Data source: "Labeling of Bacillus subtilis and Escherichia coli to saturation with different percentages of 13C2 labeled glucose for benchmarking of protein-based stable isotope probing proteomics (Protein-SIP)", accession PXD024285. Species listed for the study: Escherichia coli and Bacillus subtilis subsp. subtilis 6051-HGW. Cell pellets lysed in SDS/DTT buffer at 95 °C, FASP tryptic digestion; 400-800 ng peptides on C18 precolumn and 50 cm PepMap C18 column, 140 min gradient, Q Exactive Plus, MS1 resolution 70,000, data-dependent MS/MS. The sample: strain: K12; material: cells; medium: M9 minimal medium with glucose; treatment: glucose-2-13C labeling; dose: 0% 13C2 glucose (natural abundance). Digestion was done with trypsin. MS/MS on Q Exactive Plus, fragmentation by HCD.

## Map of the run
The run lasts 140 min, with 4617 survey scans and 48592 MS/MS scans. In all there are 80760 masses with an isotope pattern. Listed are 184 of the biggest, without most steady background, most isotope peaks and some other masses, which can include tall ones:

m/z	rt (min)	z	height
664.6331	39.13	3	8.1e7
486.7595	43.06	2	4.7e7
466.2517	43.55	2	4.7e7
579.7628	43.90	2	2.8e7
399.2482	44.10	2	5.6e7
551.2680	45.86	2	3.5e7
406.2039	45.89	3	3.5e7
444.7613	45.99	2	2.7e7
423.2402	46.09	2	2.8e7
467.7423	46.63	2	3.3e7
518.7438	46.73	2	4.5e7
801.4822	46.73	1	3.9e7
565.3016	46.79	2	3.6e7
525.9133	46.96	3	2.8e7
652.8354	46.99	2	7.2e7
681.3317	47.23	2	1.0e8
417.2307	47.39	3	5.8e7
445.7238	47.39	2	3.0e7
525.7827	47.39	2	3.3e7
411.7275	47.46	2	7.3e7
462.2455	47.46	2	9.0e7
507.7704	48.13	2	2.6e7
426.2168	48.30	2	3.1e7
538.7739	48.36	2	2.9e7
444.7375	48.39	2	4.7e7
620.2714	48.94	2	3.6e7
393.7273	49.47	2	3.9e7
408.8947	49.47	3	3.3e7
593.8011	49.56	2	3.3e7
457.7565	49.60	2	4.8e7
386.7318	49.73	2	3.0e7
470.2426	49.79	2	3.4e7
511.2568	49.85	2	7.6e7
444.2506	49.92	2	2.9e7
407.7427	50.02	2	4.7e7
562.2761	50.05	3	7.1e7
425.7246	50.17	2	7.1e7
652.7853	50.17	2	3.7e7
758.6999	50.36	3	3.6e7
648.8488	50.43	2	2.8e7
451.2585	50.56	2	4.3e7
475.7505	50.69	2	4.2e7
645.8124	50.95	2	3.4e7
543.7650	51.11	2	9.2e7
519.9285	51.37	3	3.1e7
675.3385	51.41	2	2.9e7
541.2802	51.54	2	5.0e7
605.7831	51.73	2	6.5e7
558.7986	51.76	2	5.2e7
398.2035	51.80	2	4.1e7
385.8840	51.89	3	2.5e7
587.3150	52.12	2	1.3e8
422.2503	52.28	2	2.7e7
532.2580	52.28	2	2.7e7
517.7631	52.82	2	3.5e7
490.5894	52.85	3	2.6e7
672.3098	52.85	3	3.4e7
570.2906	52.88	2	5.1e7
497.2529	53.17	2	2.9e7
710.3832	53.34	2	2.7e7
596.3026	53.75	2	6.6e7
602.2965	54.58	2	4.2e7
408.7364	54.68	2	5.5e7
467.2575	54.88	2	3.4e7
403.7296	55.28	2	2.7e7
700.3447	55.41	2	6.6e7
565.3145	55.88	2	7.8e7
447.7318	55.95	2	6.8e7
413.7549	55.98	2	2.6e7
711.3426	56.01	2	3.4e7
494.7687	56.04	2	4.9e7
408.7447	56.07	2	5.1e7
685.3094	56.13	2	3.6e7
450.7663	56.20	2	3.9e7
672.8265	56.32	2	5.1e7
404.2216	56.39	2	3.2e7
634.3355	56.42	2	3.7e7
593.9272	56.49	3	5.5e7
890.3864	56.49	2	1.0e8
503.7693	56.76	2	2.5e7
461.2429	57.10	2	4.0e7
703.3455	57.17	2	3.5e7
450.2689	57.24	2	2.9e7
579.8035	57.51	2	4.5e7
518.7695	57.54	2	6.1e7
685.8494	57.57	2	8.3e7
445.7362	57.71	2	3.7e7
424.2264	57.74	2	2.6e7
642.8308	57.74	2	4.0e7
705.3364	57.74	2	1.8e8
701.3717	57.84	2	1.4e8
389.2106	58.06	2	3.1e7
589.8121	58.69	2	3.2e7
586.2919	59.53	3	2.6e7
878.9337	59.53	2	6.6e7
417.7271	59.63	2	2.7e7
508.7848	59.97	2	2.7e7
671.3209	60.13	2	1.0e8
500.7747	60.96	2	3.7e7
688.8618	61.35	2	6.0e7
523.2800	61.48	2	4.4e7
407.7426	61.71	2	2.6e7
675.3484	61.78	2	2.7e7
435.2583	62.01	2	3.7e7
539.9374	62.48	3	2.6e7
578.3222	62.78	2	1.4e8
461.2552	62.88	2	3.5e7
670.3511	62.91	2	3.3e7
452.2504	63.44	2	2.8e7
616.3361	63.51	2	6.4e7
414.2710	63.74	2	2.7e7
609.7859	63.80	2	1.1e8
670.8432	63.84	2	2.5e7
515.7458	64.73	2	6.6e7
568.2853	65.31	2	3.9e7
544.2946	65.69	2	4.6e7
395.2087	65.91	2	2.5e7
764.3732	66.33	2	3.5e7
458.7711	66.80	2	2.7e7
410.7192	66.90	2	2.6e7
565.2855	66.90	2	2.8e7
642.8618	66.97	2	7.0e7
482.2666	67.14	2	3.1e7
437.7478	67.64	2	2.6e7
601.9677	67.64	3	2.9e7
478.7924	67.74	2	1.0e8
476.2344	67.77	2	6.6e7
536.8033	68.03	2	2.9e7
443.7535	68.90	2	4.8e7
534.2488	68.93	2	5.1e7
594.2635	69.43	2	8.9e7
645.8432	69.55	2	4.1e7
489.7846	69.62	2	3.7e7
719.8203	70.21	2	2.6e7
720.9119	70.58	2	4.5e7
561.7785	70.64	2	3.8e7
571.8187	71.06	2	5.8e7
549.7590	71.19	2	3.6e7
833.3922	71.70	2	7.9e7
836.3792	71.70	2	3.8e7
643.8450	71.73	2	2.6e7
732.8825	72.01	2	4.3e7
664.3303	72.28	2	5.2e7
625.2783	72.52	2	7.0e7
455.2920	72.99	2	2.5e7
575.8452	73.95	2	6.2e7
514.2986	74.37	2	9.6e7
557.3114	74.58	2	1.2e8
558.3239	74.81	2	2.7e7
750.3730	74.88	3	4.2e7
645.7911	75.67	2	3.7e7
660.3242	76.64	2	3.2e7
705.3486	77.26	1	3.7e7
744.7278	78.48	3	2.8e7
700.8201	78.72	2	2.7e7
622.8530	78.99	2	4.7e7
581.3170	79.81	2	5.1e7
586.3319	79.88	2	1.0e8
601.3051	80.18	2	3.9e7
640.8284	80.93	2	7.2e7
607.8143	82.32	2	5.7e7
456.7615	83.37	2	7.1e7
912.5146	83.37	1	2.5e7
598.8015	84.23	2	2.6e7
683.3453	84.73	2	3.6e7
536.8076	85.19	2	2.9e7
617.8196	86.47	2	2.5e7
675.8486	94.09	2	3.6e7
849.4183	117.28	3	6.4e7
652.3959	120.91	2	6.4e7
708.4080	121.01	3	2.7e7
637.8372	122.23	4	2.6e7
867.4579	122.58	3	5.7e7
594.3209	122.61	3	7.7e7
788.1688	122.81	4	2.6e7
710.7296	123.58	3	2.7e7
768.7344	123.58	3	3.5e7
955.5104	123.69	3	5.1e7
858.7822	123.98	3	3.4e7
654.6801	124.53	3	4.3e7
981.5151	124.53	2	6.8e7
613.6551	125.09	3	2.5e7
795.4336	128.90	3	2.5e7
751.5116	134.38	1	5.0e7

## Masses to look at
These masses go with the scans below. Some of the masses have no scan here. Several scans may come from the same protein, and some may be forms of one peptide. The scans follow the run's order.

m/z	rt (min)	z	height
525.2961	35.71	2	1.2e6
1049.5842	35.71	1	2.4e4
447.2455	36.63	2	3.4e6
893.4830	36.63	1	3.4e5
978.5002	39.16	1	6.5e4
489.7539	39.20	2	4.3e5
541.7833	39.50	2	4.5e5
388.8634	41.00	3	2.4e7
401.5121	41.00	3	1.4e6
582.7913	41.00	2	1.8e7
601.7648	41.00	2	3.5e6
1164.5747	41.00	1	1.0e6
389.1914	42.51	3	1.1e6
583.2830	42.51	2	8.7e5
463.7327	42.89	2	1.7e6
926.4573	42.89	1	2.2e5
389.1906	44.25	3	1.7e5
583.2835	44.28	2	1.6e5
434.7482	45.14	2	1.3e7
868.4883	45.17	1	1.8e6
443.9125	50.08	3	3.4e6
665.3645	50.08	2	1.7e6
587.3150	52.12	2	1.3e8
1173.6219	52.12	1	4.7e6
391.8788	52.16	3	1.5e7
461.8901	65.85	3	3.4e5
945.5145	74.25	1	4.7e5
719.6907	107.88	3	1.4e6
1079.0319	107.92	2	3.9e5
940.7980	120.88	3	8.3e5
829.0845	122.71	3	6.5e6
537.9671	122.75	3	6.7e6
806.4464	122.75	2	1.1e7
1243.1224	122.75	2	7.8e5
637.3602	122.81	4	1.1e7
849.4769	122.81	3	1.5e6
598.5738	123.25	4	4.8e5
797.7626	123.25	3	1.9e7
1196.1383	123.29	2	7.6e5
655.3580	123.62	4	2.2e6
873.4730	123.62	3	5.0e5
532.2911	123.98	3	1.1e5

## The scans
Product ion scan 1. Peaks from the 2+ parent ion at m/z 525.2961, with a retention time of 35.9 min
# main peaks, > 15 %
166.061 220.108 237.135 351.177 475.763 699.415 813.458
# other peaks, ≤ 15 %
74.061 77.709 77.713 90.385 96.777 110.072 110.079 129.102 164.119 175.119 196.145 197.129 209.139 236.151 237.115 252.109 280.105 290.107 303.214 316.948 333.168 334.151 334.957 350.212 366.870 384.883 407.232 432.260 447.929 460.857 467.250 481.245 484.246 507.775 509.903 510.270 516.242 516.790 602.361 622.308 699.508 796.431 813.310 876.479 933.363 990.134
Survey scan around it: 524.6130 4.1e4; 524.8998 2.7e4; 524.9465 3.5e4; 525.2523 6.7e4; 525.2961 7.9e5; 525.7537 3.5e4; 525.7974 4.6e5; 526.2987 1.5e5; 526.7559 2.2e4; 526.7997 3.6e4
Assignments: 175.119 y1 +R, 303.214 y2 +K, 432.260 y3 +E, 602.361 y5 +AV, 699.415 y6 +P, 350.212 y6++, 813.458 y7 +N, 407.232 y7++, 475.763 y8++ +H, 237.135 b2 +VH, 351.177 b3 +N, 796.431 y7-NH3, 467.250 y8-NH3++, 333.168 b3-H2O, 334.151 b3-NH3, 209.139 a2, 252.109 int HN, 110.072 imm H
First choice: VHNPAVEKR
Est. probability: 99%
Source protein: 5-methyltetrahydropteroyltriglutamate--homocysteine methyltransferase (metE, P25665)

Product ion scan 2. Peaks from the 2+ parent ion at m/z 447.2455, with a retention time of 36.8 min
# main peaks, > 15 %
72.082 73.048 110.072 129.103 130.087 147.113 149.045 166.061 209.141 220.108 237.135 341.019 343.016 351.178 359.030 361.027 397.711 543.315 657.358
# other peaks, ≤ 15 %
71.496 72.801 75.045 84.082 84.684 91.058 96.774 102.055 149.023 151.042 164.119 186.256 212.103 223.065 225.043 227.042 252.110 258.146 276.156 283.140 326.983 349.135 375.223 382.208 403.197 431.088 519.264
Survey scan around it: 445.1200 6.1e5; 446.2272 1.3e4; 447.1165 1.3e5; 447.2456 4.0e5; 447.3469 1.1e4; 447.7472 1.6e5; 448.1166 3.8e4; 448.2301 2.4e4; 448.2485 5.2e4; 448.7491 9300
Against scan 1, the neutral mass is about 156.10 Da lighter. The peaks in common include that scan's b2 and b3. Shifted by that mass, divided by the ion's charge: scan 1's y2 to 147.113 (y1 here), y3 to 276.156 (y2 here), y6 to 543.315 (y5 here), y7 to 657.358 (y6 here), y8++ to 397.711 (y7++ here).
Assignments: 147.113 y1 +K, 276.156 y2 +E, 375.223 y3 +V, 543.315 y5 +PA, 657.358 y6 +N, 397.711 y7++ +H, 237.135 b2 +VH, 351.178 b3 +N, 519.264 b5 +PA, 129.103 y1-H2O, 130.087 y1-NH3, 258.146 y2-H2O, 209.141 a2, 212.103 int NP, 252.110 int HN, 283.140 int NPA, 382.208 int NPAV, 72.082 imm V, 84.082 imm K-NH3, 102.055 imm E, 110.072 imm H
First choice: VHNPAVEK
Est. probability: 99%
Source protein: 5-methyltetrahydropteroyltriglutamate--homocysteine methyltransferase (metE, P25665)

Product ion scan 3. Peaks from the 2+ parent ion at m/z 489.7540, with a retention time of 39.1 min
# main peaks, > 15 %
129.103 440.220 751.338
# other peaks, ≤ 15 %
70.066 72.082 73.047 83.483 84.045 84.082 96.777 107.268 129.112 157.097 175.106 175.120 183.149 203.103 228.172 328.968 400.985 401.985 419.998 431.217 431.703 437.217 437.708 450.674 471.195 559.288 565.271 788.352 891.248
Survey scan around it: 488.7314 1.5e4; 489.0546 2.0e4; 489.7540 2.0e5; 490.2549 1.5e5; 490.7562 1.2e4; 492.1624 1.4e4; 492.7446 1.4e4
Assignments: 175.120 y1 +R, 437.217 y3 +FD, 565.271 y4 +Q, 751.338 y6 +GE, 440.220 y7++ +K, 228.172 b2 +VK, 431.217 y7-H2O++, 431.703 y7-NH3++, 72.082 imm V, 84.045 imm E-H2O, 84.082 imm K-NH3, 129.112 imm R
First choice: VKGEQFDR
Est. probability: 98%
Source protein: 5-methyltetrahydropteroyltriglutamate--homocysteine methyltransferase (metE, P25665)

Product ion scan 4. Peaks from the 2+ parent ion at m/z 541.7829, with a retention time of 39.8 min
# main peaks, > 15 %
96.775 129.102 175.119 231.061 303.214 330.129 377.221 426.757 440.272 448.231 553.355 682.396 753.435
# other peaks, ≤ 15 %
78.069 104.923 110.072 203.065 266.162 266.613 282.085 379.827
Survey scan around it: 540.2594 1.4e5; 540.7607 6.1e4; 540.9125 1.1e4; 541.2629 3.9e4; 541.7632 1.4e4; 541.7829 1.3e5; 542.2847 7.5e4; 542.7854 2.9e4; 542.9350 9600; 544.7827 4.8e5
Assignments: 175.119 y1 +R, 303.214 y2 +K, 440.272 y3 +H, 553.355 y4 +L, 682.396 y5 +E, 753.435 y6 +A, 377.221 y6++, 426.757 y7++ +V, 231.061 b2 +DD, 330.129 b3 +V, 203.065 a2, 266.162 int HK, 110.072 imm H
First choice: DDVAELHKR
Est. probability: 99%
Source protein: 5-methyltetrahydropteroyltriglutamate--homocysteine methyltransferase (metE, P25665)

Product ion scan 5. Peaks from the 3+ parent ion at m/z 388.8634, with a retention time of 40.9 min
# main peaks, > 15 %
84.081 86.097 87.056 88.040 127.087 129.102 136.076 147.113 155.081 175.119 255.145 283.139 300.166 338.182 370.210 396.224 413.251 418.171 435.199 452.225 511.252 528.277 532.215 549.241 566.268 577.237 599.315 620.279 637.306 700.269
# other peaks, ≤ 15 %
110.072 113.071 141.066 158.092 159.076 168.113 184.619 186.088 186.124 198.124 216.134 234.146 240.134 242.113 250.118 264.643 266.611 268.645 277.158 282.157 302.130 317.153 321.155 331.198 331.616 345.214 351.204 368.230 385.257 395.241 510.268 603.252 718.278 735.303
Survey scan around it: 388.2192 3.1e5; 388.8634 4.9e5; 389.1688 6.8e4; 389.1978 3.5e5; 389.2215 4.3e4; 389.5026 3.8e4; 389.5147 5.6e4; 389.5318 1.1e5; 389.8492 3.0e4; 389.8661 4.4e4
Assignments: 175.119 y1 +R, 338.182 y2 +Y, 452.225 y3 +N, 566.268 y4 +N, 637.306 y5 +A, 186.124 b2 +KG, 300.166 b3 +N, 413.251 b4 +L, 528.277 b5 +D, 264.643 b5++, 599.315 b6 +A, 158.092 y1-NH3, 321.155 y2-NH3, 435.199 y3-NH3, 549.241 y4-NH3, 620.279 y5-NH3, 735.303 y6-NH3, 168.113 b2-H2O, 282.157 b3-H2O, 283.139 b3-NH3, 395.241 b4-H2O, 396.224 b4-NH3, 198.124 b4-H2O++, 510.268 b5-H2O, 511.252 b5-NH3, 385.257 a4, 186.088 int AN, 84.081 imm K-NH3, 86.097 imm L/I, 87.056 imm N, 88.040 imm D, 136.076 imm Y
First choice: KGNLDANNYR
Est. probability: 99%
Source protein: 5-methyltetrahydropteroyltriglutamate--homocysteine methyltransferase (metE, P25665)

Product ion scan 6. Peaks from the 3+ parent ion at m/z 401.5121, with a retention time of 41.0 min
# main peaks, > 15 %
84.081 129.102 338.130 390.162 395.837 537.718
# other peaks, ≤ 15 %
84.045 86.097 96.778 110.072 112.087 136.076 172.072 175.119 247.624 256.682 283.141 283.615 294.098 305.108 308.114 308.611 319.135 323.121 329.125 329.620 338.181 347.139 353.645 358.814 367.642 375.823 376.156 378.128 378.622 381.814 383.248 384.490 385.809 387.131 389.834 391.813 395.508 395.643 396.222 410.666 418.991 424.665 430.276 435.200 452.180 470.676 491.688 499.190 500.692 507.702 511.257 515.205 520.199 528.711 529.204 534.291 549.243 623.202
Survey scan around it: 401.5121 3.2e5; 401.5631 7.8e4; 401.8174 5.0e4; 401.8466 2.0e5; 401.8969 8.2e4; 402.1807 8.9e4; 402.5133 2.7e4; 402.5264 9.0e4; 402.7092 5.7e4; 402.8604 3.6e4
Relative to scan 5, this peptide measures about 37.95 Da heavier. Shared peaks include scan 5's y1 and y2. Shifted by that mass, divided by the ion's charge: scan 5's b5++ to 283.615.
Assignments: 175.119 y1 +R, 338.181 y2 +Y, 395.643 y6++, 452.180 y7++ +L, 537.718 y9++ +GN, 358.814 y9+++, 283.615 b5++, 319.135 b6++ +A, 376.156 b7++ +N, 435.200 y3-NH3, 549.243 y4-NH3, 387.131 y6-NH3++, 500.692 y8-NH3++, 528.711 y9-H2O++, 529.204 y9-NH3++, 283.141 b3-NH3, 396.222 b4-NH3, 367.642 b7-NH3++, 424.665 b8-NH3++, 395.508 prec-H2O+++, 395.837 prec-NH3+++, 172.072 int GN, 84.081 imm K-NH3, 86.097 imm L/I, 112.087 imm R-NH3, 136.076 imm Y
First choice: KGNLDANNYR plus a calcium ion in place of two protons (+37.947 Da), site not determined
Est. probability: 90%
Source protein: 5-methyltetrahydropteroyltriglutamate--homocysteine methyltransferase (metE, P25665)

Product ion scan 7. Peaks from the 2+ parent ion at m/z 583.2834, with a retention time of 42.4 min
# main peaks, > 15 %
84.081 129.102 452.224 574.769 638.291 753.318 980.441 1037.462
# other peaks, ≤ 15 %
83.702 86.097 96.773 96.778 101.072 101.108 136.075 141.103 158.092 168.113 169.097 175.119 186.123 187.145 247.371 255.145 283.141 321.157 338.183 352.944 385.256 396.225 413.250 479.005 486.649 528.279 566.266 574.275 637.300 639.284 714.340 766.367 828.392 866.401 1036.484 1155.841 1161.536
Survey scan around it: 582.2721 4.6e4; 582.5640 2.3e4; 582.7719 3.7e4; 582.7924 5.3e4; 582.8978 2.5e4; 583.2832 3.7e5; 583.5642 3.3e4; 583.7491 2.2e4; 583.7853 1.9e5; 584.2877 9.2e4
Relative to scan 5, this peptide measures about 0.98 Da heavier. Shared peaks include scan 5's b2, b4, b5, y1, y2 and y3. Shifted by that mass: scan 5's y5 to 638.291.
Assignments: 175.119 y1 +R, 338.183 y2 +Y, 452.224 y3 +N, 638.291 y5 +AN(+0.98), 753.318 y6 +D, 866.401 y7 +L, 980.441 y8 +N, 1037.462 y9 +G, 186.123 b2 +KG, 413.250 b4 +NL, 528.279 b5 +D, 714.340 b7 +AN(+0.98), 828.392 b8 +N, 158.092 y1-NH3, 321.157 y2-NH3, 168.113 b2-H2O, 169.097 b2-NH3, 283.141 b3-NH3, 396.225 b4-NH3, 101.108 a1, 385.256 a4, 574.275 prec-H2O++, 574.769 prec-NH3++, 84.081 imm K-NH3, 86.097 imm L/I, 136.075 imm Y
First choice: KGNLDAN(+0.98)NYR
Est. probability: 90%
Source protein: 5-methyltetrahydropteroyltriglutamate--homocysteine methyltransferase (metE, P25665)

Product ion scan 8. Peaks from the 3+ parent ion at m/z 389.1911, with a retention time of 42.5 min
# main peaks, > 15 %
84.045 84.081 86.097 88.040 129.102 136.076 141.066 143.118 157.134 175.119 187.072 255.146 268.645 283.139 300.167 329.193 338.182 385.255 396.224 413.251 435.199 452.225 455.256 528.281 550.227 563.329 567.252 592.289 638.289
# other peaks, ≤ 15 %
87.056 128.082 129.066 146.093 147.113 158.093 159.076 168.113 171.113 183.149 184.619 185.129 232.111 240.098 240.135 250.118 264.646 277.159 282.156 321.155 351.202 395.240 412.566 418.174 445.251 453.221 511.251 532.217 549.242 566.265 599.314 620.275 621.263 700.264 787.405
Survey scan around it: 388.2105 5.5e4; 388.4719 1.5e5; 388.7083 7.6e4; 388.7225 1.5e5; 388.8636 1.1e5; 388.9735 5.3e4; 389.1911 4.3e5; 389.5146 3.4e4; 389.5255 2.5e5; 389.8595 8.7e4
The same neutral mass as scan 7, at another charge and at about the same time. The peaks in common include that scan's b4, b5, y1, y2, y3 and y5.
Assignments: 175.119 y1 +R, 338.182 y2 +Y, 452.225 y3 +N, 567.252 y4 +N(+0.98), 638.289 y5 +A, 300.167 b3 +KGN, 413.251 b4 +L, 528.281 b5 +D, 264.646 b5++, 599.314 b6 +A, 158.093 y1-NH3, 321.155 y2-NH3, 435.199 y3-NH3, 549.242 y4-H2O, 550.227 y4-NH3, 621.263 y5-NH3, 168.113 b2-H2O, 282.156 b3-H2O, 283.139 b3-NH3, 395.240 b4-H2O, 396.224 b4-NH3, 511.251 b5-NH3, 385.255 a4, 159.076 int DA-CO, 187.072 int DA, 84.081 imm K-NH3, 86.097 imm L/I, 87.056 imm N, 88.040 imm D, 136.076 imm Y
First choice: KGNLDAN(+0.98)NYR
Est. probability: 95%
Source protein: 5-methyltetrahydropteroyltriglutamate--homocysteine methyltransferase (metE, P25665)

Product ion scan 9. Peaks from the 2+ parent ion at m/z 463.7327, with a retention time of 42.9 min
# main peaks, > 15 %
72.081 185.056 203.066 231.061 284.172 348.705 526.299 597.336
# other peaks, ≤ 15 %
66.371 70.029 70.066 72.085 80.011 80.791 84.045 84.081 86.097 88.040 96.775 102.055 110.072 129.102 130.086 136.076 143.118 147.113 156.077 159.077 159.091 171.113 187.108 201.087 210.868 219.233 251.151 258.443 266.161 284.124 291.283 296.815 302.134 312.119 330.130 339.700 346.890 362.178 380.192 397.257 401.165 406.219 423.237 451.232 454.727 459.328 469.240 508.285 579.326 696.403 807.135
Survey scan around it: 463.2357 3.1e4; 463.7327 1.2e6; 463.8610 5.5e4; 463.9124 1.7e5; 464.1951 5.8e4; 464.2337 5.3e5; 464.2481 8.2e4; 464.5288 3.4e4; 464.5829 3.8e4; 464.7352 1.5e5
Compared with scan 4, this peptide measures about 156.10 Da lighter. Recurring here: scan 4's b2 and b3. Moved by the same mass: that scan's y2 to 147.113 (y1 here), y3 to 284.172 (y2 here), y4 to 397.257 (y3 here), y5 to 526.299 (y4 here), y6 to 597.336 (y5 here).
Assignments: 147.113 y1 +K, 284.172 y2 +H, 397.257 y3 +L, 526.299 y4 +E, 597.336 y5 +A, 696.403 y6 +V, 348.705 y6++, 406.219 y7++ +D, 231.061 b2 +DD, 330.130 b3 +V, 401.165 b4 +A, 129.102 y1-H2O, 130.086 y1-NH3, 266.161 y2-H2O, 508.285 y4-H2O, 579.326 y5-H2O, 339.700 y6-H2O++, 312.119 b3-H2O, 88.040 a1, 203.066 a2, 302.134 a3, 454.727 prec-H2O++, 143.118 int VA-CO, 171.113 int VA, 201.087 int AE, 251.151 int LH, 380.192 int ELH, 451.232 int AELH, 72.081 imm V, 84.045 imm E-H2O, 84.081 imm K-NH3, 86.097 imm L/I, 102.055 imm E, 110.072 imm H
First choice: DDVAELHK
Est. probability: 99%
Source protein: 5-methyltetrahydropteroyltriglutamate--homocysteine methyltransferase (metE, P25665)

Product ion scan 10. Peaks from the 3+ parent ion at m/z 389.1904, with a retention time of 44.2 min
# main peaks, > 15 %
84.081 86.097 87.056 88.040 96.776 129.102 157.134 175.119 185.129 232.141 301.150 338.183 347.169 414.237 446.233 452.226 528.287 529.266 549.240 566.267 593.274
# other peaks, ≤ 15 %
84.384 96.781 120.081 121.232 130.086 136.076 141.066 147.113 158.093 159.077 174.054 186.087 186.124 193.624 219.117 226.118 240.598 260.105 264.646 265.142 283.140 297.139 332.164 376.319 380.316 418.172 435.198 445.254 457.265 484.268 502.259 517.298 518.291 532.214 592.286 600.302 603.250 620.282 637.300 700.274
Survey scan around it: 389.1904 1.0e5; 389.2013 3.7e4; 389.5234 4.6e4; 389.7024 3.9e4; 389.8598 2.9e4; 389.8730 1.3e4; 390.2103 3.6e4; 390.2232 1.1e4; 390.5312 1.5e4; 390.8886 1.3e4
Same precursor as scan 8, but 2 min later. A modification may sit on another residue here, which would move the fragments between the two sites. The peaks in common include that scan's y1, y2 and y3.
Assignments: 175.119 y1 +R, 338.183 y2 +Y, 452.226 y3 +N, 566.267 y4 +N, 637.300 y5 +A, 186.124 b2 +KG, 301.150 b3 +N(+0.98), 414.237 b4 +L, 529.266 b5 +D, 600.302 b6 +A, 158.093 y1-NH3, 435.198 y3-NH3, 549.240 y4-NH3, 620.282 y5-NH3, 283.140 b3-H2O, 186.087 int AN, 84.081 imm K-NH3, 86.097 imm L/I, 87.056 imm N, 88.040 imm D, 136.076 imm Y
First choice: KGN(+0.98)LDANNYR
Est. probability: 99%
Source protein: 5-methyltetrahydropteroyltriglutamate--homocysteine methyltransferase (metE, P25665)

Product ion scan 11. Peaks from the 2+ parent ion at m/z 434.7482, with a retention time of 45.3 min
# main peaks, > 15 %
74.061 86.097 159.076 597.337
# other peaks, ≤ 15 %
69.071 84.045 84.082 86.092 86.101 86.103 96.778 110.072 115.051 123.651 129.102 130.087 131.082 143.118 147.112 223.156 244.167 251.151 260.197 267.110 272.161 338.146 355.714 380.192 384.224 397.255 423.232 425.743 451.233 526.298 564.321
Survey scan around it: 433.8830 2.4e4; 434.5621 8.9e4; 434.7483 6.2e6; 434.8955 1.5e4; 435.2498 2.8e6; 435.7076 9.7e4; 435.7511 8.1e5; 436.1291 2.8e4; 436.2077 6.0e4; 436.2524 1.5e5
Assignments: 147.112 y1 +K, 260.197 y2 +I, 397.255 y3 +H, 526.298 y4 +E, 597.337 y5 +A, 355.714 y6++ +I, 384.224 y7++ +G, 159.076 b2 +TG, 272.161 b3 +I, 129.102 y1-H2O, 130.087 y1-NH3, 74.061 a1, 131.082 a2, 244.167 a3, 425.743 prec-H2O++, 223.156 int HI-CO, 251.151 int HI, 267.110 int EH, 338.146 int AEH, 380.192 int EHI, 451.233 int IAEH, 84.045 imm E-H2O, 84.082 imm K-NH3, 86.097 imm L/I, 110.072 imm H
First choice: TGIAEHIK
Est. probability: 99%
Source protein: 5-methyltetrahydropteroyltriglutamate--homocysteine methyltransferase (metE, P25665)

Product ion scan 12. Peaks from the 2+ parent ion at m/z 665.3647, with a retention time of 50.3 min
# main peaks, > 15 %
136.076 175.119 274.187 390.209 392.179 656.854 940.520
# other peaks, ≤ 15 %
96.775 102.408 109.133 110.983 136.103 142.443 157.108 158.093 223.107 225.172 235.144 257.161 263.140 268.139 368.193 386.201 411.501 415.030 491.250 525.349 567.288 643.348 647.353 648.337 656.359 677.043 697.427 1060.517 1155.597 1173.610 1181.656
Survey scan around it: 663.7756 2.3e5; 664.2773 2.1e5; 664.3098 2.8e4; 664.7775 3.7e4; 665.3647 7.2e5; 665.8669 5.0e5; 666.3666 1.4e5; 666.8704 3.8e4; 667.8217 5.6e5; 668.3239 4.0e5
Assignments: 175.119 y1 +R, 390.209 y3 +SQ, 1060.517 y10, 1173.610 y11 +L, 525.349 b5, 697.427 b7 +TA, 940.520 b9 +QD, 1155.597 b11 +SQ, 157.108 y1-H2O, 158.093 y1-NH3, 656.359 prec-H2O++, 656.854 prec-NH3++
First choice: RLAAITAQDSQR
Est. probability: 99%
Source protein: 5-methyltetrahydropteroyltriglutamate--homocysteine methyltransferase (metE, P25665)

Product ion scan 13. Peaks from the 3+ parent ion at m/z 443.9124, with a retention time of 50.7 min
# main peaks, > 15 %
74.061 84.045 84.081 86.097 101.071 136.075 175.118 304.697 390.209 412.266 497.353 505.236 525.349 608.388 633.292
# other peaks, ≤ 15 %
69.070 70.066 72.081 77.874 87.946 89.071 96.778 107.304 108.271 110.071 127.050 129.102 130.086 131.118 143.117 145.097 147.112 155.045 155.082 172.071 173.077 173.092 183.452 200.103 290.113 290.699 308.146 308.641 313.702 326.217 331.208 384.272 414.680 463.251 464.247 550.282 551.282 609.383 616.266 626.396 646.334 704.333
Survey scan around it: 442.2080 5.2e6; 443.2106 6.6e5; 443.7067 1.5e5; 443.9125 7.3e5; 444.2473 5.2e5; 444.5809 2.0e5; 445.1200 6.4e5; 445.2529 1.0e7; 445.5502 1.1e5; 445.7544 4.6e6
The same neutral mass as scan 12, in a different charge state and at about the same time. Shared peaks include scan 12's b5, y1 and y3.
Assignments: 175.118 y1 +R, 390.209 y3 +SQ, 505.236 y4 +D, 633.292 y5 +Q, 704.333 y6 +A, 412.266 b4, 525.349 b5 +I, 626.396 b6 +T, 313.702 b6++, 616.266 y5-NH3, 308.146 y5-H2O++, 608.388 b6-H2O, 304.697 b6-H2O++, 384.272 a4, 497.353 a5, 145.097 int TA-CO, 155.082 int TA-H2O, 173.092 int TA, 200.103 int AQ, 74.061 imm T, 84.045 imm Q-NH3, 86.097 imm L/I, 101.071 imm Q
First choice: RLAAITAQDSQR
Est. probability: 99%
Source protein: 5-methyltetrahydropteroyltriglutamate--homocysteine methyltransferase (metE, P25665)

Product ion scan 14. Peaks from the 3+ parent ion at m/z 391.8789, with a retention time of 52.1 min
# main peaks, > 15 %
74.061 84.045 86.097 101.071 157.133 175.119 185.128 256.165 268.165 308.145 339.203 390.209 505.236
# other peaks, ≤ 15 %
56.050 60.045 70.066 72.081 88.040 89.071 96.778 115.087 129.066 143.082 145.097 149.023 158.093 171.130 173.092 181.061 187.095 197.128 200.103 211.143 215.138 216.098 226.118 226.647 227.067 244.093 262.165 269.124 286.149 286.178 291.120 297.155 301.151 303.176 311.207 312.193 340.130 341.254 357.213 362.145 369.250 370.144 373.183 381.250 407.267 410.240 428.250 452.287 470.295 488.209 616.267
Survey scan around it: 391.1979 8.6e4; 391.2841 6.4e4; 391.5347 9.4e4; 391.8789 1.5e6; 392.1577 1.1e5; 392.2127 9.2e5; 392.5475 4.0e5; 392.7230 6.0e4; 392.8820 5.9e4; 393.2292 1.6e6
Relative to scan 12, this peptide measures about 156.10 Da lighter. The peaks in common include that scan's y1 and y3. Shifted by that mass: scan 12's b5 to 369.250 (b4 here).
Assignments: 175.119 y1 +R, 303.176 y2 +Q, 390.209 y3 +S, 505.236 y4 +D, 185.128 b2 +LA, 256.165 b3 +A, 369.250 b4 +I, 470.295 b5 +T, 158.093 y1-NH3, 286.149 y2-NH3, 373.183 y3-NH3, 187.095 y3-NH3++, 488.209 y4-NH3, 616.267 y5-NH3, 308.145 y5-H2O++, 452.287 b5-H2O, 157.133 a2, 341.254 a4, 115.087 int AA-CO, 143.082 int AA, 145.097 int TA-CO, 173.092 int TA, 197.128 int IT-H2O, 200.103 int AQ, 215.138 int IT, 216.098 int SQ, 244.093 int QD, 268.165 int AIT-H2O, 286.178 int AIT, 301.151 int TAQ, 357.213 int AAIT, 60.045 imm S, 74.061 imm T, 84.045 imm Q-NH3, 86.097 imm L/I, 88.040 imm D, 101.071 imm Q
First choice: LAAITAQDSQR
Est. probability: 99%
Source protein: 5-methyltetrahydropteroyltriglutamate--homocysteine methyltransferase (metE, P25665)

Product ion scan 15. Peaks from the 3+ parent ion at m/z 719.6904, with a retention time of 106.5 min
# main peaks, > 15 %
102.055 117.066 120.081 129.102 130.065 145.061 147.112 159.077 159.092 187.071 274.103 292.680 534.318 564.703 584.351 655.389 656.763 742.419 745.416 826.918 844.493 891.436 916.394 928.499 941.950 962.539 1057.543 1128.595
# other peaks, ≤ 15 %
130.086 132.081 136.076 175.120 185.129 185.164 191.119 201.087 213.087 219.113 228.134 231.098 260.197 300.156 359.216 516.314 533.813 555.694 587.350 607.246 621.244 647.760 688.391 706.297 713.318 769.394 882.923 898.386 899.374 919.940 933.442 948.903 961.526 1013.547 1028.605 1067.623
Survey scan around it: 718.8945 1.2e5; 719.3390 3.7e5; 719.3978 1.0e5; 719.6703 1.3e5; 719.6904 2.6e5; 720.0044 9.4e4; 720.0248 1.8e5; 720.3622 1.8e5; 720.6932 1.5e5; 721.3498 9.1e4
Assignments: 175.120 y1 +R, 584.351 y5, 292.680 y5++, 655.389 y6 +A, 742.419 y7 +S, 928.499 y8 +W, 1057.543 y9 +E, 187.071 b2 +DA, 300.156 b3 +L, 916.394 b10, 898.386 b10-H2O, 899.374 b10-NH3, 159.077 a2, 117.066 int SG-CO, 145.061 int SG, 185.129 int AL, 201.087 int AE, 228.134 int LN, 274.103 int GDT, 102.055 imm E, 159.092 imm W
First choice: DALNSGDTAALAEWSAPIQAR
Est. probability: 99%
Source protein: 5-methyltetrahydropteroyltriglutamate--homocysteine methyltransferase (metE, P25665)

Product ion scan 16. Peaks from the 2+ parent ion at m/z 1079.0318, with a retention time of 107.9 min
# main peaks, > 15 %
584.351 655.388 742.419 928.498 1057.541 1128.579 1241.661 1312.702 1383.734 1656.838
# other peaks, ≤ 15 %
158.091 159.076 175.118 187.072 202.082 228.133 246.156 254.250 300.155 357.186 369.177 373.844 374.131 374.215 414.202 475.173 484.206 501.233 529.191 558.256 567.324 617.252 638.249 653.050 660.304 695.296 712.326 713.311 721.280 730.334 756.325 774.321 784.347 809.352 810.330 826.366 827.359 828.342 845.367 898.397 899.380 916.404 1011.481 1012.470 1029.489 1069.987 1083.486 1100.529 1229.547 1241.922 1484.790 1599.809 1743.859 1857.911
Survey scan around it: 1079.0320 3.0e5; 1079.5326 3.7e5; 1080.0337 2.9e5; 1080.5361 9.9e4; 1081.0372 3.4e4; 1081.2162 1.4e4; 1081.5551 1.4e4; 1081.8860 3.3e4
Same neutral mass as scan 15, at another charge. Recurring here: scan 15's b3, b10, y1, y5, y6, y7, y8 and y9.
Assignments: 175.118 y1 +R, 246.156 y2 +A, 374.215 y3 +Q, 584.351 y5 +PI, 655.388 y6 +A, 742.419 y7 +S, 928.498 y8 +W, 1057.541 y9 +E, 1128.579 y10 +A, 1241.661 y11 +L, 1312.702 y12 +A, 1383.734 y13 +A, 1484.790 y14 +T, 1599.809 y15 +D, 1656.838 y16 +G, 1743.859 y17 +S, 1857.911 y18 +N, 187.072 b2 +DA, 300.155 b3 +L, 414.202 b4 +N, 501.233 b5 +S, 558.256 b6 +G, 774.321 b8 +DT, 845.367 b9 +A, 916.404 b10 +A, 1029.489 b11 +L, 1100.529 b12 +A, 1229.547 b13 +E, 158.091 y1-NH3, 357.186 y3-NH3, 567.324 y5-NH3, 484.206 b5-NH3, 756.325 b8-H2O, 827.359 b9-H2O, 828.342 b9-NH3, 898.397 b10-H2O, 899.380 b10-NH3, 1011.481 b11-H2O, 1012.470 b11-NH3, 1083.486 b12-NH3, 159.076 a2, 202.082 int NS, 228.133 int LN, 374.131 int NSGD
First choice: DALNSGDTAALAEWSAPIQAR
Est. probability: 99%
Source protein: 5-methyltetrahydropteroyltriglutamate--homocysteine methyltransferase (metE, P25665)

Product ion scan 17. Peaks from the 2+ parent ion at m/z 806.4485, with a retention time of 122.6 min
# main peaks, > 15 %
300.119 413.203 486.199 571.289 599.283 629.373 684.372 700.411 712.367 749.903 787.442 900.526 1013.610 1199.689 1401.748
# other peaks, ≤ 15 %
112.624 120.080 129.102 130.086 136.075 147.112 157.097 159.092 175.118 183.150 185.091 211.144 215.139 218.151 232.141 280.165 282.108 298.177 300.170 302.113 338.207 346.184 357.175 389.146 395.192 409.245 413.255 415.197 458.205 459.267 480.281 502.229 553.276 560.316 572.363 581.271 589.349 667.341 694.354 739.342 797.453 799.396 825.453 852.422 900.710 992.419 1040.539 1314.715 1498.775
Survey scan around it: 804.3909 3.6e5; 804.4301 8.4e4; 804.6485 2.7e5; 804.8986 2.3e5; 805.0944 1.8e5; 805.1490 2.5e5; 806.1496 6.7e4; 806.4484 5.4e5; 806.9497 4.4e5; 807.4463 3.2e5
Assignments: 175.118 y1 +R, 232.141 y2 +G, 346.184 y3 +N, 459.267 y4 +I, 629.373 y6 +GL, 700.411 y7 +A, 787.442 y8 +S, 900.526 y9 +L, 1013.610 y10 +L, 1199.689 y11 +W, 1314.715 y12 +D, 1401.748 y13 +S, 749.903 y14++ +P, 211.144 b2 +LP, 298.177 b3 +S, 413.203 b4 +D, 599.283 b5 +W, 712.367 b6 +L, 825.453 b7 +L, 1040.539 b10 +SAG, 280.165 b3-H2O, 395.192 b4-H2O, 581.271 b5-H2O, 694.354 b6-H2O, 183.150 a2, 571.289 a5, 684.372 a6, 797.453 a7, 157.097 int PS-CO, 185.091 int PS, 282.108 int PSD-H2O, 300.119 int PSD, 300.170 int WL, 302.113 int DW, 389.146 int SDW, 413.255 int WLL, 415.197 int DWL, 486.199 int PSDW, 502.229 int SDWL, 159.092 imm W
First choice: LPSDWLLSAGLINGR
Est. probability: 99%
Source protein: 5-methyltetrahydropteroyltriglutamate--homocysteine methyltransferase (metE, P25665)

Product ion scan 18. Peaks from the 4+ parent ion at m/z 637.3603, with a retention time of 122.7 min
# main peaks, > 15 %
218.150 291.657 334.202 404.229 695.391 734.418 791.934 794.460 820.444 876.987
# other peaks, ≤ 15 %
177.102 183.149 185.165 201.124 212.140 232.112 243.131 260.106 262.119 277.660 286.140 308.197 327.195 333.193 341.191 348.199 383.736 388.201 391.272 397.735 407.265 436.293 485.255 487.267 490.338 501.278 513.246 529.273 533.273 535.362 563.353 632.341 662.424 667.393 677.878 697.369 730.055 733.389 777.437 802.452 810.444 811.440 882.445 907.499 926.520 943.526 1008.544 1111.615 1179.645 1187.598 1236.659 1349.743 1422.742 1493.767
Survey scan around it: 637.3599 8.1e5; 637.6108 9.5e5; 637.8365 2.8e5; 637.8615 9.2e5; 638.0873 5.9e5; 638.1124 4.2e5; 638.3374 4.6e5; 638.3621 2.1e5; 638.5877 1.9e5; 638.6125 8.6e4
Assignments: 218.150 y2 +AK, 404.229 y3 +W, 533.273 y4 +E, 632.341 y5 +V, 733.389 y6 +T, 943.526 y8 +PI, 1111.615 y10 +PA, 677.878 y12++ +SR, 734.418 y13++ +I, 791.934 y14++ +D, 820.444 y15++ +G, 876.987 y16++ +I, 926.520 y17++ +V, 260.106 b2 +C(+57.02)V, 388.201 b3 +K, 485.255 b4 +P, 243.131 b4++, 291.657 b5++ +P, 695.391 b6 +I, 348.199 b6++, 794.460 b7 +V, 397.735 b7++, 802.452 b15++, 201.124 y2-NH3, 811.440 y15-H2O++, 777.437 b7-NH3, 232.112 a2, 667.393 a6, 286.140 int IGD, 308.197 int PPI, 341.191 int SRP, 407.265 int PPIV, 436.293 int KPPI
First choice: C(+57.02)VKPPIVIGDISRPAPITVEWAK
Est. probability: 99%
Source protein: 5-methyltetrahydropteroyltriglutamate--homocysteine methyltransferase (metE, P25665)

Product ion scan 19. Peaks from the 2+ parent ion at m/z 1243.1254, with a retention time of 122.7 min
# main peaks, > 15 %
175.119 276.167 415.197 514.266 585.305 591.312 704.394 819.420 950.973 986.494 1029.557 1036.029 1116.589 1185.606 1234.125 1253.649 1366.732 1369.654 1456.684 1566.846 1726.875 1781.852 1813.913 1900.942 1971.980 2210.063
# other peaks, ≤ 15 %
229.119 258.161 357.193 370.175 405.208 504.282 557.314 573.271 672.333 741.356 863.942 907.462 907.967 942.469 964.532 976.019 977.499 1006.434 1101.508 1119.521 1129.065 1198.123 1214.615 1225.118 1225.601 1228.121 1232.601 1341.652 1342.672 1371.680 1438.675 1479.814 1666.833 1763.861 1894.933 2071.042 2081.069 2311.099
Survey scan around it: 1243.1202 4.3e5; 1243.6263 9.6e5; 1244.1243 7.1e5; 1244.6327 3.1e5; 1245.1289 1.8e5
Assignments: 175.119 y1 +R, 276.167 y2 +T, 405.208 y3 +E, 504.282 y4 +V, 591.312 y5 +S, 704.394 y6 +L, 819.420 y7 +D, 1029.557 y9 +PI, 1116.589 y10 +S, 1253.649 y11 +H, 1366.732 y12 +L, 1479.814 y13 +L, 1566.846 y14 +S, 1726.875 y15 +C(+57.02), 863.942 y15++, 1813.913 y16 +S, 907.462 y16++, 1900.942 y17 +S, 950.973 y17++, 1971.980 y18 +A, 986.494 y18++, 2071.042 y19 +V, 1036.029 y19++, 1129.065 y20++ +W, 1185.606 y21++ +L, 229.119 b2 +DL, 415.197 b3 +W, 514.266 b4 +V, 585.305 b5 +A, 672.333 b6 +S, 1006.434 b9 +SC(+57.02)S, 1119.521 b10 +L, 1232.601 b11 +L, 1369.654 b12 +H, 1456.684 b13 +S, 1666.833 b15 +PI, 1781.852 b16 +D, 1894.933 b17 +L, 2210.063 b20 +SVE, 942.469 y17-NH3++, 977.499 y18-H2O++, 741.356 b7-H2O, 1101.508 b10-H2O, 1438.675 b13-H2O, 1763.861 b16-H2O, 1234.125 prec-H2O++, 357.193 int WVA
First choice: DLWVASSC(+57.02)SLLHSPIDLSVETR
Est. probability: 99%
Source protein: 5-methyltetrahydropteroyltriglutamate--homocysteine methyltransferase (metE, P25665)

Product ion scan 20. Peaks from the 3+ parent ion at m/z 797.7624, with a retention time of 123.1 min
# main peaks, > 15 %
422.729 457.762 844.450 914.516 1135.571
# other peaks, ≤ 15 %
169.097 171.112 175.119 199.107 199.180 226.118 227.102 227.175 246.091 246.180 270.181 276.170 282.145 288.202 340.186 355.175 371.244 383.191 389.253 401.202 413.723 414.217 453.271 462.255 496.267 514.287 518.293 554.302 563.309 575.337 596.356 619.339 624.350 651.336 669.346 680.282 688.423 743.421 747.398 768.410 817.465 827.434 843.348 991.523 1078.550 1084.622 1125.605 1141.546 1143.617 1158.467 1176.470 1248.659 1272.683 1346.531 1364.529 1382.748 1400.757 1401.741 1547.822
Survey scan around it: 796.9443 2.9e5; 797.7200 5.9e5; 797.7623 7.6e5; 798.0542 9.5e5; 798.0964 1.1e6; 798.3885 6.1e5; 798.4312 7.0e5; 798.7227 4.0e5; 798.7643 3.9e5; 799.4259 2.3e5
Assignments: 175.119 y1 +R, 288.202 y2 +I, 518.293 y4 +TE, 619.339 y5 +T, 747.398 y6 +Q, 844.450 y7 +P, 422.729 y7++, 991.523 y8 +F, 496.267 y8++, 1078.550 y9 +S, 1135.571 y10 +G, 1248.659 y11 +I, 276.170 b2 +FK, 389.253 b3 +L, 743.421 b6 +PAW, 1143.617 b10, 1400.757 b13 +IGS, 1547.822 b14 +F, 413.723 y7-H2O++, 414.217 y7-NH3++, 371.244 b3-H2O, 462.255 b8-H2O++, 1125.605 b10-H2O, 563.309 b10-H2O++, 1382.748 b13-H2O, 169.097 int PA, 171.112 int IG, 199.107 int PT, 226.118 int PQ, 355.175 int PAW, 401.202 int PTTT, 514.287 int PTTTI
First choice: FKLPAWPTTTIGSFPQTTEIR
Est. probability: 99%
Source protein: 5-methyltetrahydropteroyltriglutamate--homocysteine methyltransferase (metE, P25665)

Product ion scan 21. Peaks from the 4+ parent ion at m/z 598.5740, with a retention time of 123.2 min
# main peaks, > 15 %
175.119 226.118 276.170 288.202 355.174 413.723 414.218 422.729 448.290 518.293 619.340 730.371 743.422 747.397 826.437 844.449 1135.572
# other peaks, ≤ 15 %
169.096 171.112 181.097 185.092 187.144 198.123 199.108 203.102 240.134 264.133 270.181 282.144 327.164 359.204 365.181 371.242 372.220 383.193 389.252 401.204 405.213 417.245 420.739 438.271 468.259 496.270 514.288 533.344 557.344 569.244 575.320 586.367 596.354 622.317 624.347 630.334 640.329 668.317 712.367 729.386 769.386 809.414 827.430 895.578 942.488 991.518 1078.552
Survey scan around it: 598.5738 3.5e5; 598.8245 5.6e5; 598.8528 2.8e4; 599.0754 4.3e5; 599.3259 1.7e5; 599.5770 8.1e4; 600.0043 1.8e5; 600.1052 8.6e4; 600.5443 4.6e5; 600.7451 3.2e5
Same neutral mass as scan 20, at another charge and at about the same time. Shared peaks include scan 20's y4, y5, y6, y7, y7++, y8, y9 and y10.
Assignments: 175.119 y1 +R, 288.202 y2 +I, 417.245 y3 +E, 518.293 y4 +T, 619.340 y5 +T, 747.397 y6 +Q, 844.449 y7 +P, 422.729 y7++, 991.518 y8 +F, 1078.552 y9 +S, 1135.572 y10 +G, 276.170 b2 +FK, 389.252 b3 +L, 557.344 b5 +PA, 743.422 b6 +W, 420.739 b7++ +P, 729.386 y6-H2O, 730.371 y6-NH3, 826.437 y7-H2O, 827.430 y7-NH3, 413.723 y7-H2O++, 414.218 y7-NH3++, 371.242 b3-H2O, 169.096 int PA, 171.112 int IG, 181.097 int PT-H2O, 185.092 int TT-H2O, 198.123 int PQ-CO, 199.108 int PT, 203.102 int TT, 226.118 int PQ, 327.164 int PQT, 355.174 int PAW, 401.204 int PTTT, 405.213 int IGSF, 468.259 int LPAW, 514.288 int PTTTI
First choice: FKLPAWPTTTIGSFPQTTEIR
Est. probability: 99%
Source protein: 5-methyltetrahydropteroyltriglutamate--homocysteine methyltransferase (metE, P25665)

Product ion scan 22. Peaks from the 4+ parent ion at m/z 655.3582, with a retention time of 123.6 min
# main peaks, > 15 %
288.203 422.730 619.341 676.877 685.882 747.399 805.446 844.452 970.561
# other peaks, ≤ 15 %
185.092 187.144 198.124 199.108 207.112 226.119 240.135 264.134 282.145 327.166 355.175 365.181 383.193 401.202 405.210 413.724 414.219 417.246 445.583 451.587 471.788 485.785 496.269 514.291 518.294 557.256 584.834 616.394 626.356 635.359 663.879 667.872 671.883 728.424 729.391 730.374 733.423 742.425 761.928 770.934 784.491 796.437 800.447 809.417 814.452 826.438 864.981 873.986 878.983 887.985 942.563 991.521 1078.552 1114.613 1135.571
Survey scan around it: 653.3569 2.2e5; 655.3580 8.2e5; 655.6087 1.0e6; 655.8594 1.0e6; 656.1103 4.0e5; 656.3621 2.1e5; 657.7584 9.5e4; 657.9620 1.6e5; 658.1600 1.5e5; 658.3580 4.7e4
Against scan 21, this peptide measures about 227.14 Da heavier. The peaks in common include that scan's y4, y5, y6, y7, y7++, y8, y9 and y10. Shifted by that mass: that scan's b3 to 616.394 (b5 here), b5 to 784.491 (b7 here), b6 to 970.561 (b8 here).
Assignments: 288.203 y2 +IR, 417.246 y3 +E, 518.294 y4 +T, 619.341 y5 +T, 747.399 y6 +Q, 844.452 y7 +P, 422.730 y7++, 991.521 y8 +F, 496.269 y8++, 1078.552 y9 +S, 1135.571 y10 +G, 616.394 b5, 784.491 b7 +PA, 970.561 b8 +W, 485.785 b8++, 584.834 b10++ +PT, 635.359 b11++ +T, 685.882 b12++ +T, 742.425 b13++ +I, 770.934 b14++ +G, 514.291 b14+++, 814.452 b15++ +S, 887.985 b16++ +F, 729.391 y6-H2O, 730.374 y6-NH3, 826.438 y7-H2O, 413.724 y7-H2O++, 414.219 y7-NH3++, 626.356 b11-H2O++, 676.877 b12-H2O++, 733.423 b13-H2O++, 761.928 b14-H2O++, 805.446 b15-H2O++, 878.983 b16-H2O++, 942.563 a8, 198.124 int PQ-CO, 199.108 int PT, 226.119 int PQ, 327.166 int PQT, 355.175 int PAW, 401.202 int PTTT, 405.210 int IGSF, 557.256 int PQTTE
First choice: ARFKLPAWPTTTIGSFPQTTEIR
Est. probability: 99%
Source protein: 5-methyltetrahydropteroyltriglutamate--homocysteine methyltransferase (metE, P25665)

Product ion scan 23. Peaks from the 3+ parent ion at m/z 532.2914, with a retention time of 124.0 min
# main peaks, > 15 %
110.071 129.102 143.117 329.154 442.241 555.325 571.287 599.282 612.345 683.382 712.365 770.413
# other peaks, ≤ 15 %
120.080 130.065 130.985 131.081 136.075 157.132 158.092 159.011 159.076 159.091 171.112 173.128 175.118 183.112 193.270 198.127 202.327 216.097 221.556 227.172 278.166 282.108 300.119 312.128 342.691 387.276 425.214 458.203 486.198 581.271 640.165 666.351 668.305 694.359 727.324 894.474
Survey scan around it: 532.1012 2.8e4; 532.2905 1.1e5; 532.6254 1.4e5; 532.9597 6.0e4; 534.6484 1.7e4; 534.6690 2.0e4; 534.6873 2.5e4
Relative to scan 17, the neutral mass is about 17.03 Da lighter. The peaks in common include scan 17's b5, b6 and y1. Moved by the same mass: that scan's y3 to 329.154, y4 to 442.241, y6 to 612.345, y7 to 683.382, y8 to 770.413.
Assignments: 175.118 y1 +R, 329.154 y3 +N(-17.03)G, 442.241 y4 +I, 555.325 y5 +L, 278.166 y5++, 612.345 y6 +G, 683.382 y7 +A, 770.413 y8 +S, 599.282 b5, 712.365 b6 +L, 158.092 y1-NH3, 312.128 y3-NH3, 425.214 y4-NH3, 666.351 y7-NH3, 581.271 b5-H2O, 694.359 b6-H2O, 894.474 b8-H2O, 571.287 a5, 131.081 int SA-CO, 143.117 int GL-CO, 159.076 int SA, 171.112 int GL, 216.097 int SAG, 282.108 int PSD-H2O, 300.119 int PSD, 486.198 int PSDW, 159.091 imm W
First choice: LPSDWLLSAGLIN(-17.03)GR
Est. probability: 75%
Other contenders: something unlisted (25%)
Source protein: 5-methyltetrahydropteroyltriglutamate--homocysteine methyltransferase (metE, P25665), if the peptide is right

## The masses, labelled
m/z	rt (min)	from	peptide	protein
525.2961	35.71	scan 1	VHNPAVEKR	metE
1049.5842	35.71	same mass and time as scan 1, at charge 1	VHNPAVEKR	metE
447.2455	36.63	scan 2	VHNPAVEK	metE
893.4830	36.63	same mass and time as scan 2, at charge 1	VHNPAVEK	metE
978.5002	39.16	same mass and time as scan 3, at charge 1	VKGEQFDR	metE
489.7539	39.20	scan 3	VKGEQFDR	metE
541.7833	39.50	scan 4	DDVAELHKR	metE
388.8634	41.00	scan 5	KGNLDANNYR	metE
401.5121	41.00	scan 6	KGNLDANNYR with a calcium ion in place of two protons (+37.947 Da) (unlocalised)	metE
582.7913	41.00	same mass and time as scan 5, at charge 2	KGNLDANNYR	metE
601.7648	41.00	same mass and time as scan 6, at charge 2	KGNLDANNYR, carrying a calcium ion in place of two protons (+37.947 Da) at an undetermined site	metE
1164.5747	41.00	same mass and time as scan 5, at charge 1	KGNLDANNYR	metE
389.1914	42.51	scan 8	KGNLDAN(+0.98)NYR	metE
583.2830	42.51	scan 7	KGNLDAN(+0.98)NYR	metE
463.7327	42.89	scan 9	DDVAELHK	metE
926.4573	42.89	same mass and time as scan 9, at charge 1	DDVAELHK	metE
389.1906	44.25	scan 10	KGN(+0.98)LDANNYR	metE
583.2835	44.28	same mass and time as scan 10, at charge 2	KGN(+0.98)LDANNYR	metE
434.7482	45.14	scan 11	TGIAEHIK	metE
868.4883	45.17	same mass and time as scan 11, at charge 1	TGIAEHIK	metE
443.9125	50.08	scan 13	RLAAITAQDSQR	metE
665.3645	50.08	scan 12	RLAAITAQDSQR	metE
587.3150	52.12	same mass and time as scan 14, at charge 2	LAAITAQDSQR	metE
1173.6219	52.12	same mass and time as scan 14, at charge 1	LAAITAQDSQR	metE
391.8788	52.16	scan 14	LAAITAQDSQR	metE
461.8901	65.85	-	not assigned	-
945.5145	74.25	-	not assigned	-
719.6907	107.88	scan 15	DALNSGDTAALAEWSAPIQAR	metE
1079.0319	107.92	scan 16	DALNSGDTAALAEWSAPIQAR	metE
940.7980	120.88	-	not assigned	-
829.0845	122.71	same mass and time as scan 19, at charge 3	DLWVASSC(+57.02)SLLHSPIDLSVETR	metE
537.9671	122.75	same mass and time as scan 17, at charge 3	LPSDWLLSAGLINGR	metE
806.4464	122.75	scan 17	LPSDWLLSAGLINGR	metE
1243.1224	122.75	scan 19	DLWVASSC(+57.02)SLLHSPIDLSVETR	metE
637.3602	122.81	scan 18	C(+57.02)VKPPIVIGDISRPAPITVEWAK	metE
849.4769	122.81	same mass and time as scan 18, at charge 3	C(+57.02)VKPPIVIGDISRPAPITVEWAK	metE
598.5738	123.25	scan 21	FKLPAWPTTTIGSFPQTTEIR	metE
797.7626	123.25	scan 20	FKLPAWPTTTIGSFPQTTEIR	metE
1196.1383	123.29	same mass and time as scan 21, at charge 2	FKLPAWPTTTIGSFPQTTEIR	metE
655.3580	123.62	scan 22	ARFKLPAWPTTTIGSFPQTTEIR	metE
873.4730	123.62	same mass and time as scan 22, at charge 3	ARFKLPAWPTTTIGSFPQTTEIR	metE
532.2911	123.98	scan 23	LPSDWLLSAGLIN(-17.03)GR (uncertain)	metE, if the peptide is right

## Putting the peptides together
- Scans 1, 2, 3, 4, 5, 6, 7, 8, 9, 10, 11, 12, 13, 14, 15, 16, 17, 18, 19, 20, 21 and 22: 15 peptides of 5-methyltetrahydropteroyltriglutamate--homocysteine methyltransferase (metE, P25665). These scans cover residues 173-180, 271-294, 316-337, 361-381, 387-406, 419-441, 449-466 and 516-538 of its 753 residues. Scan 23 may belong here too.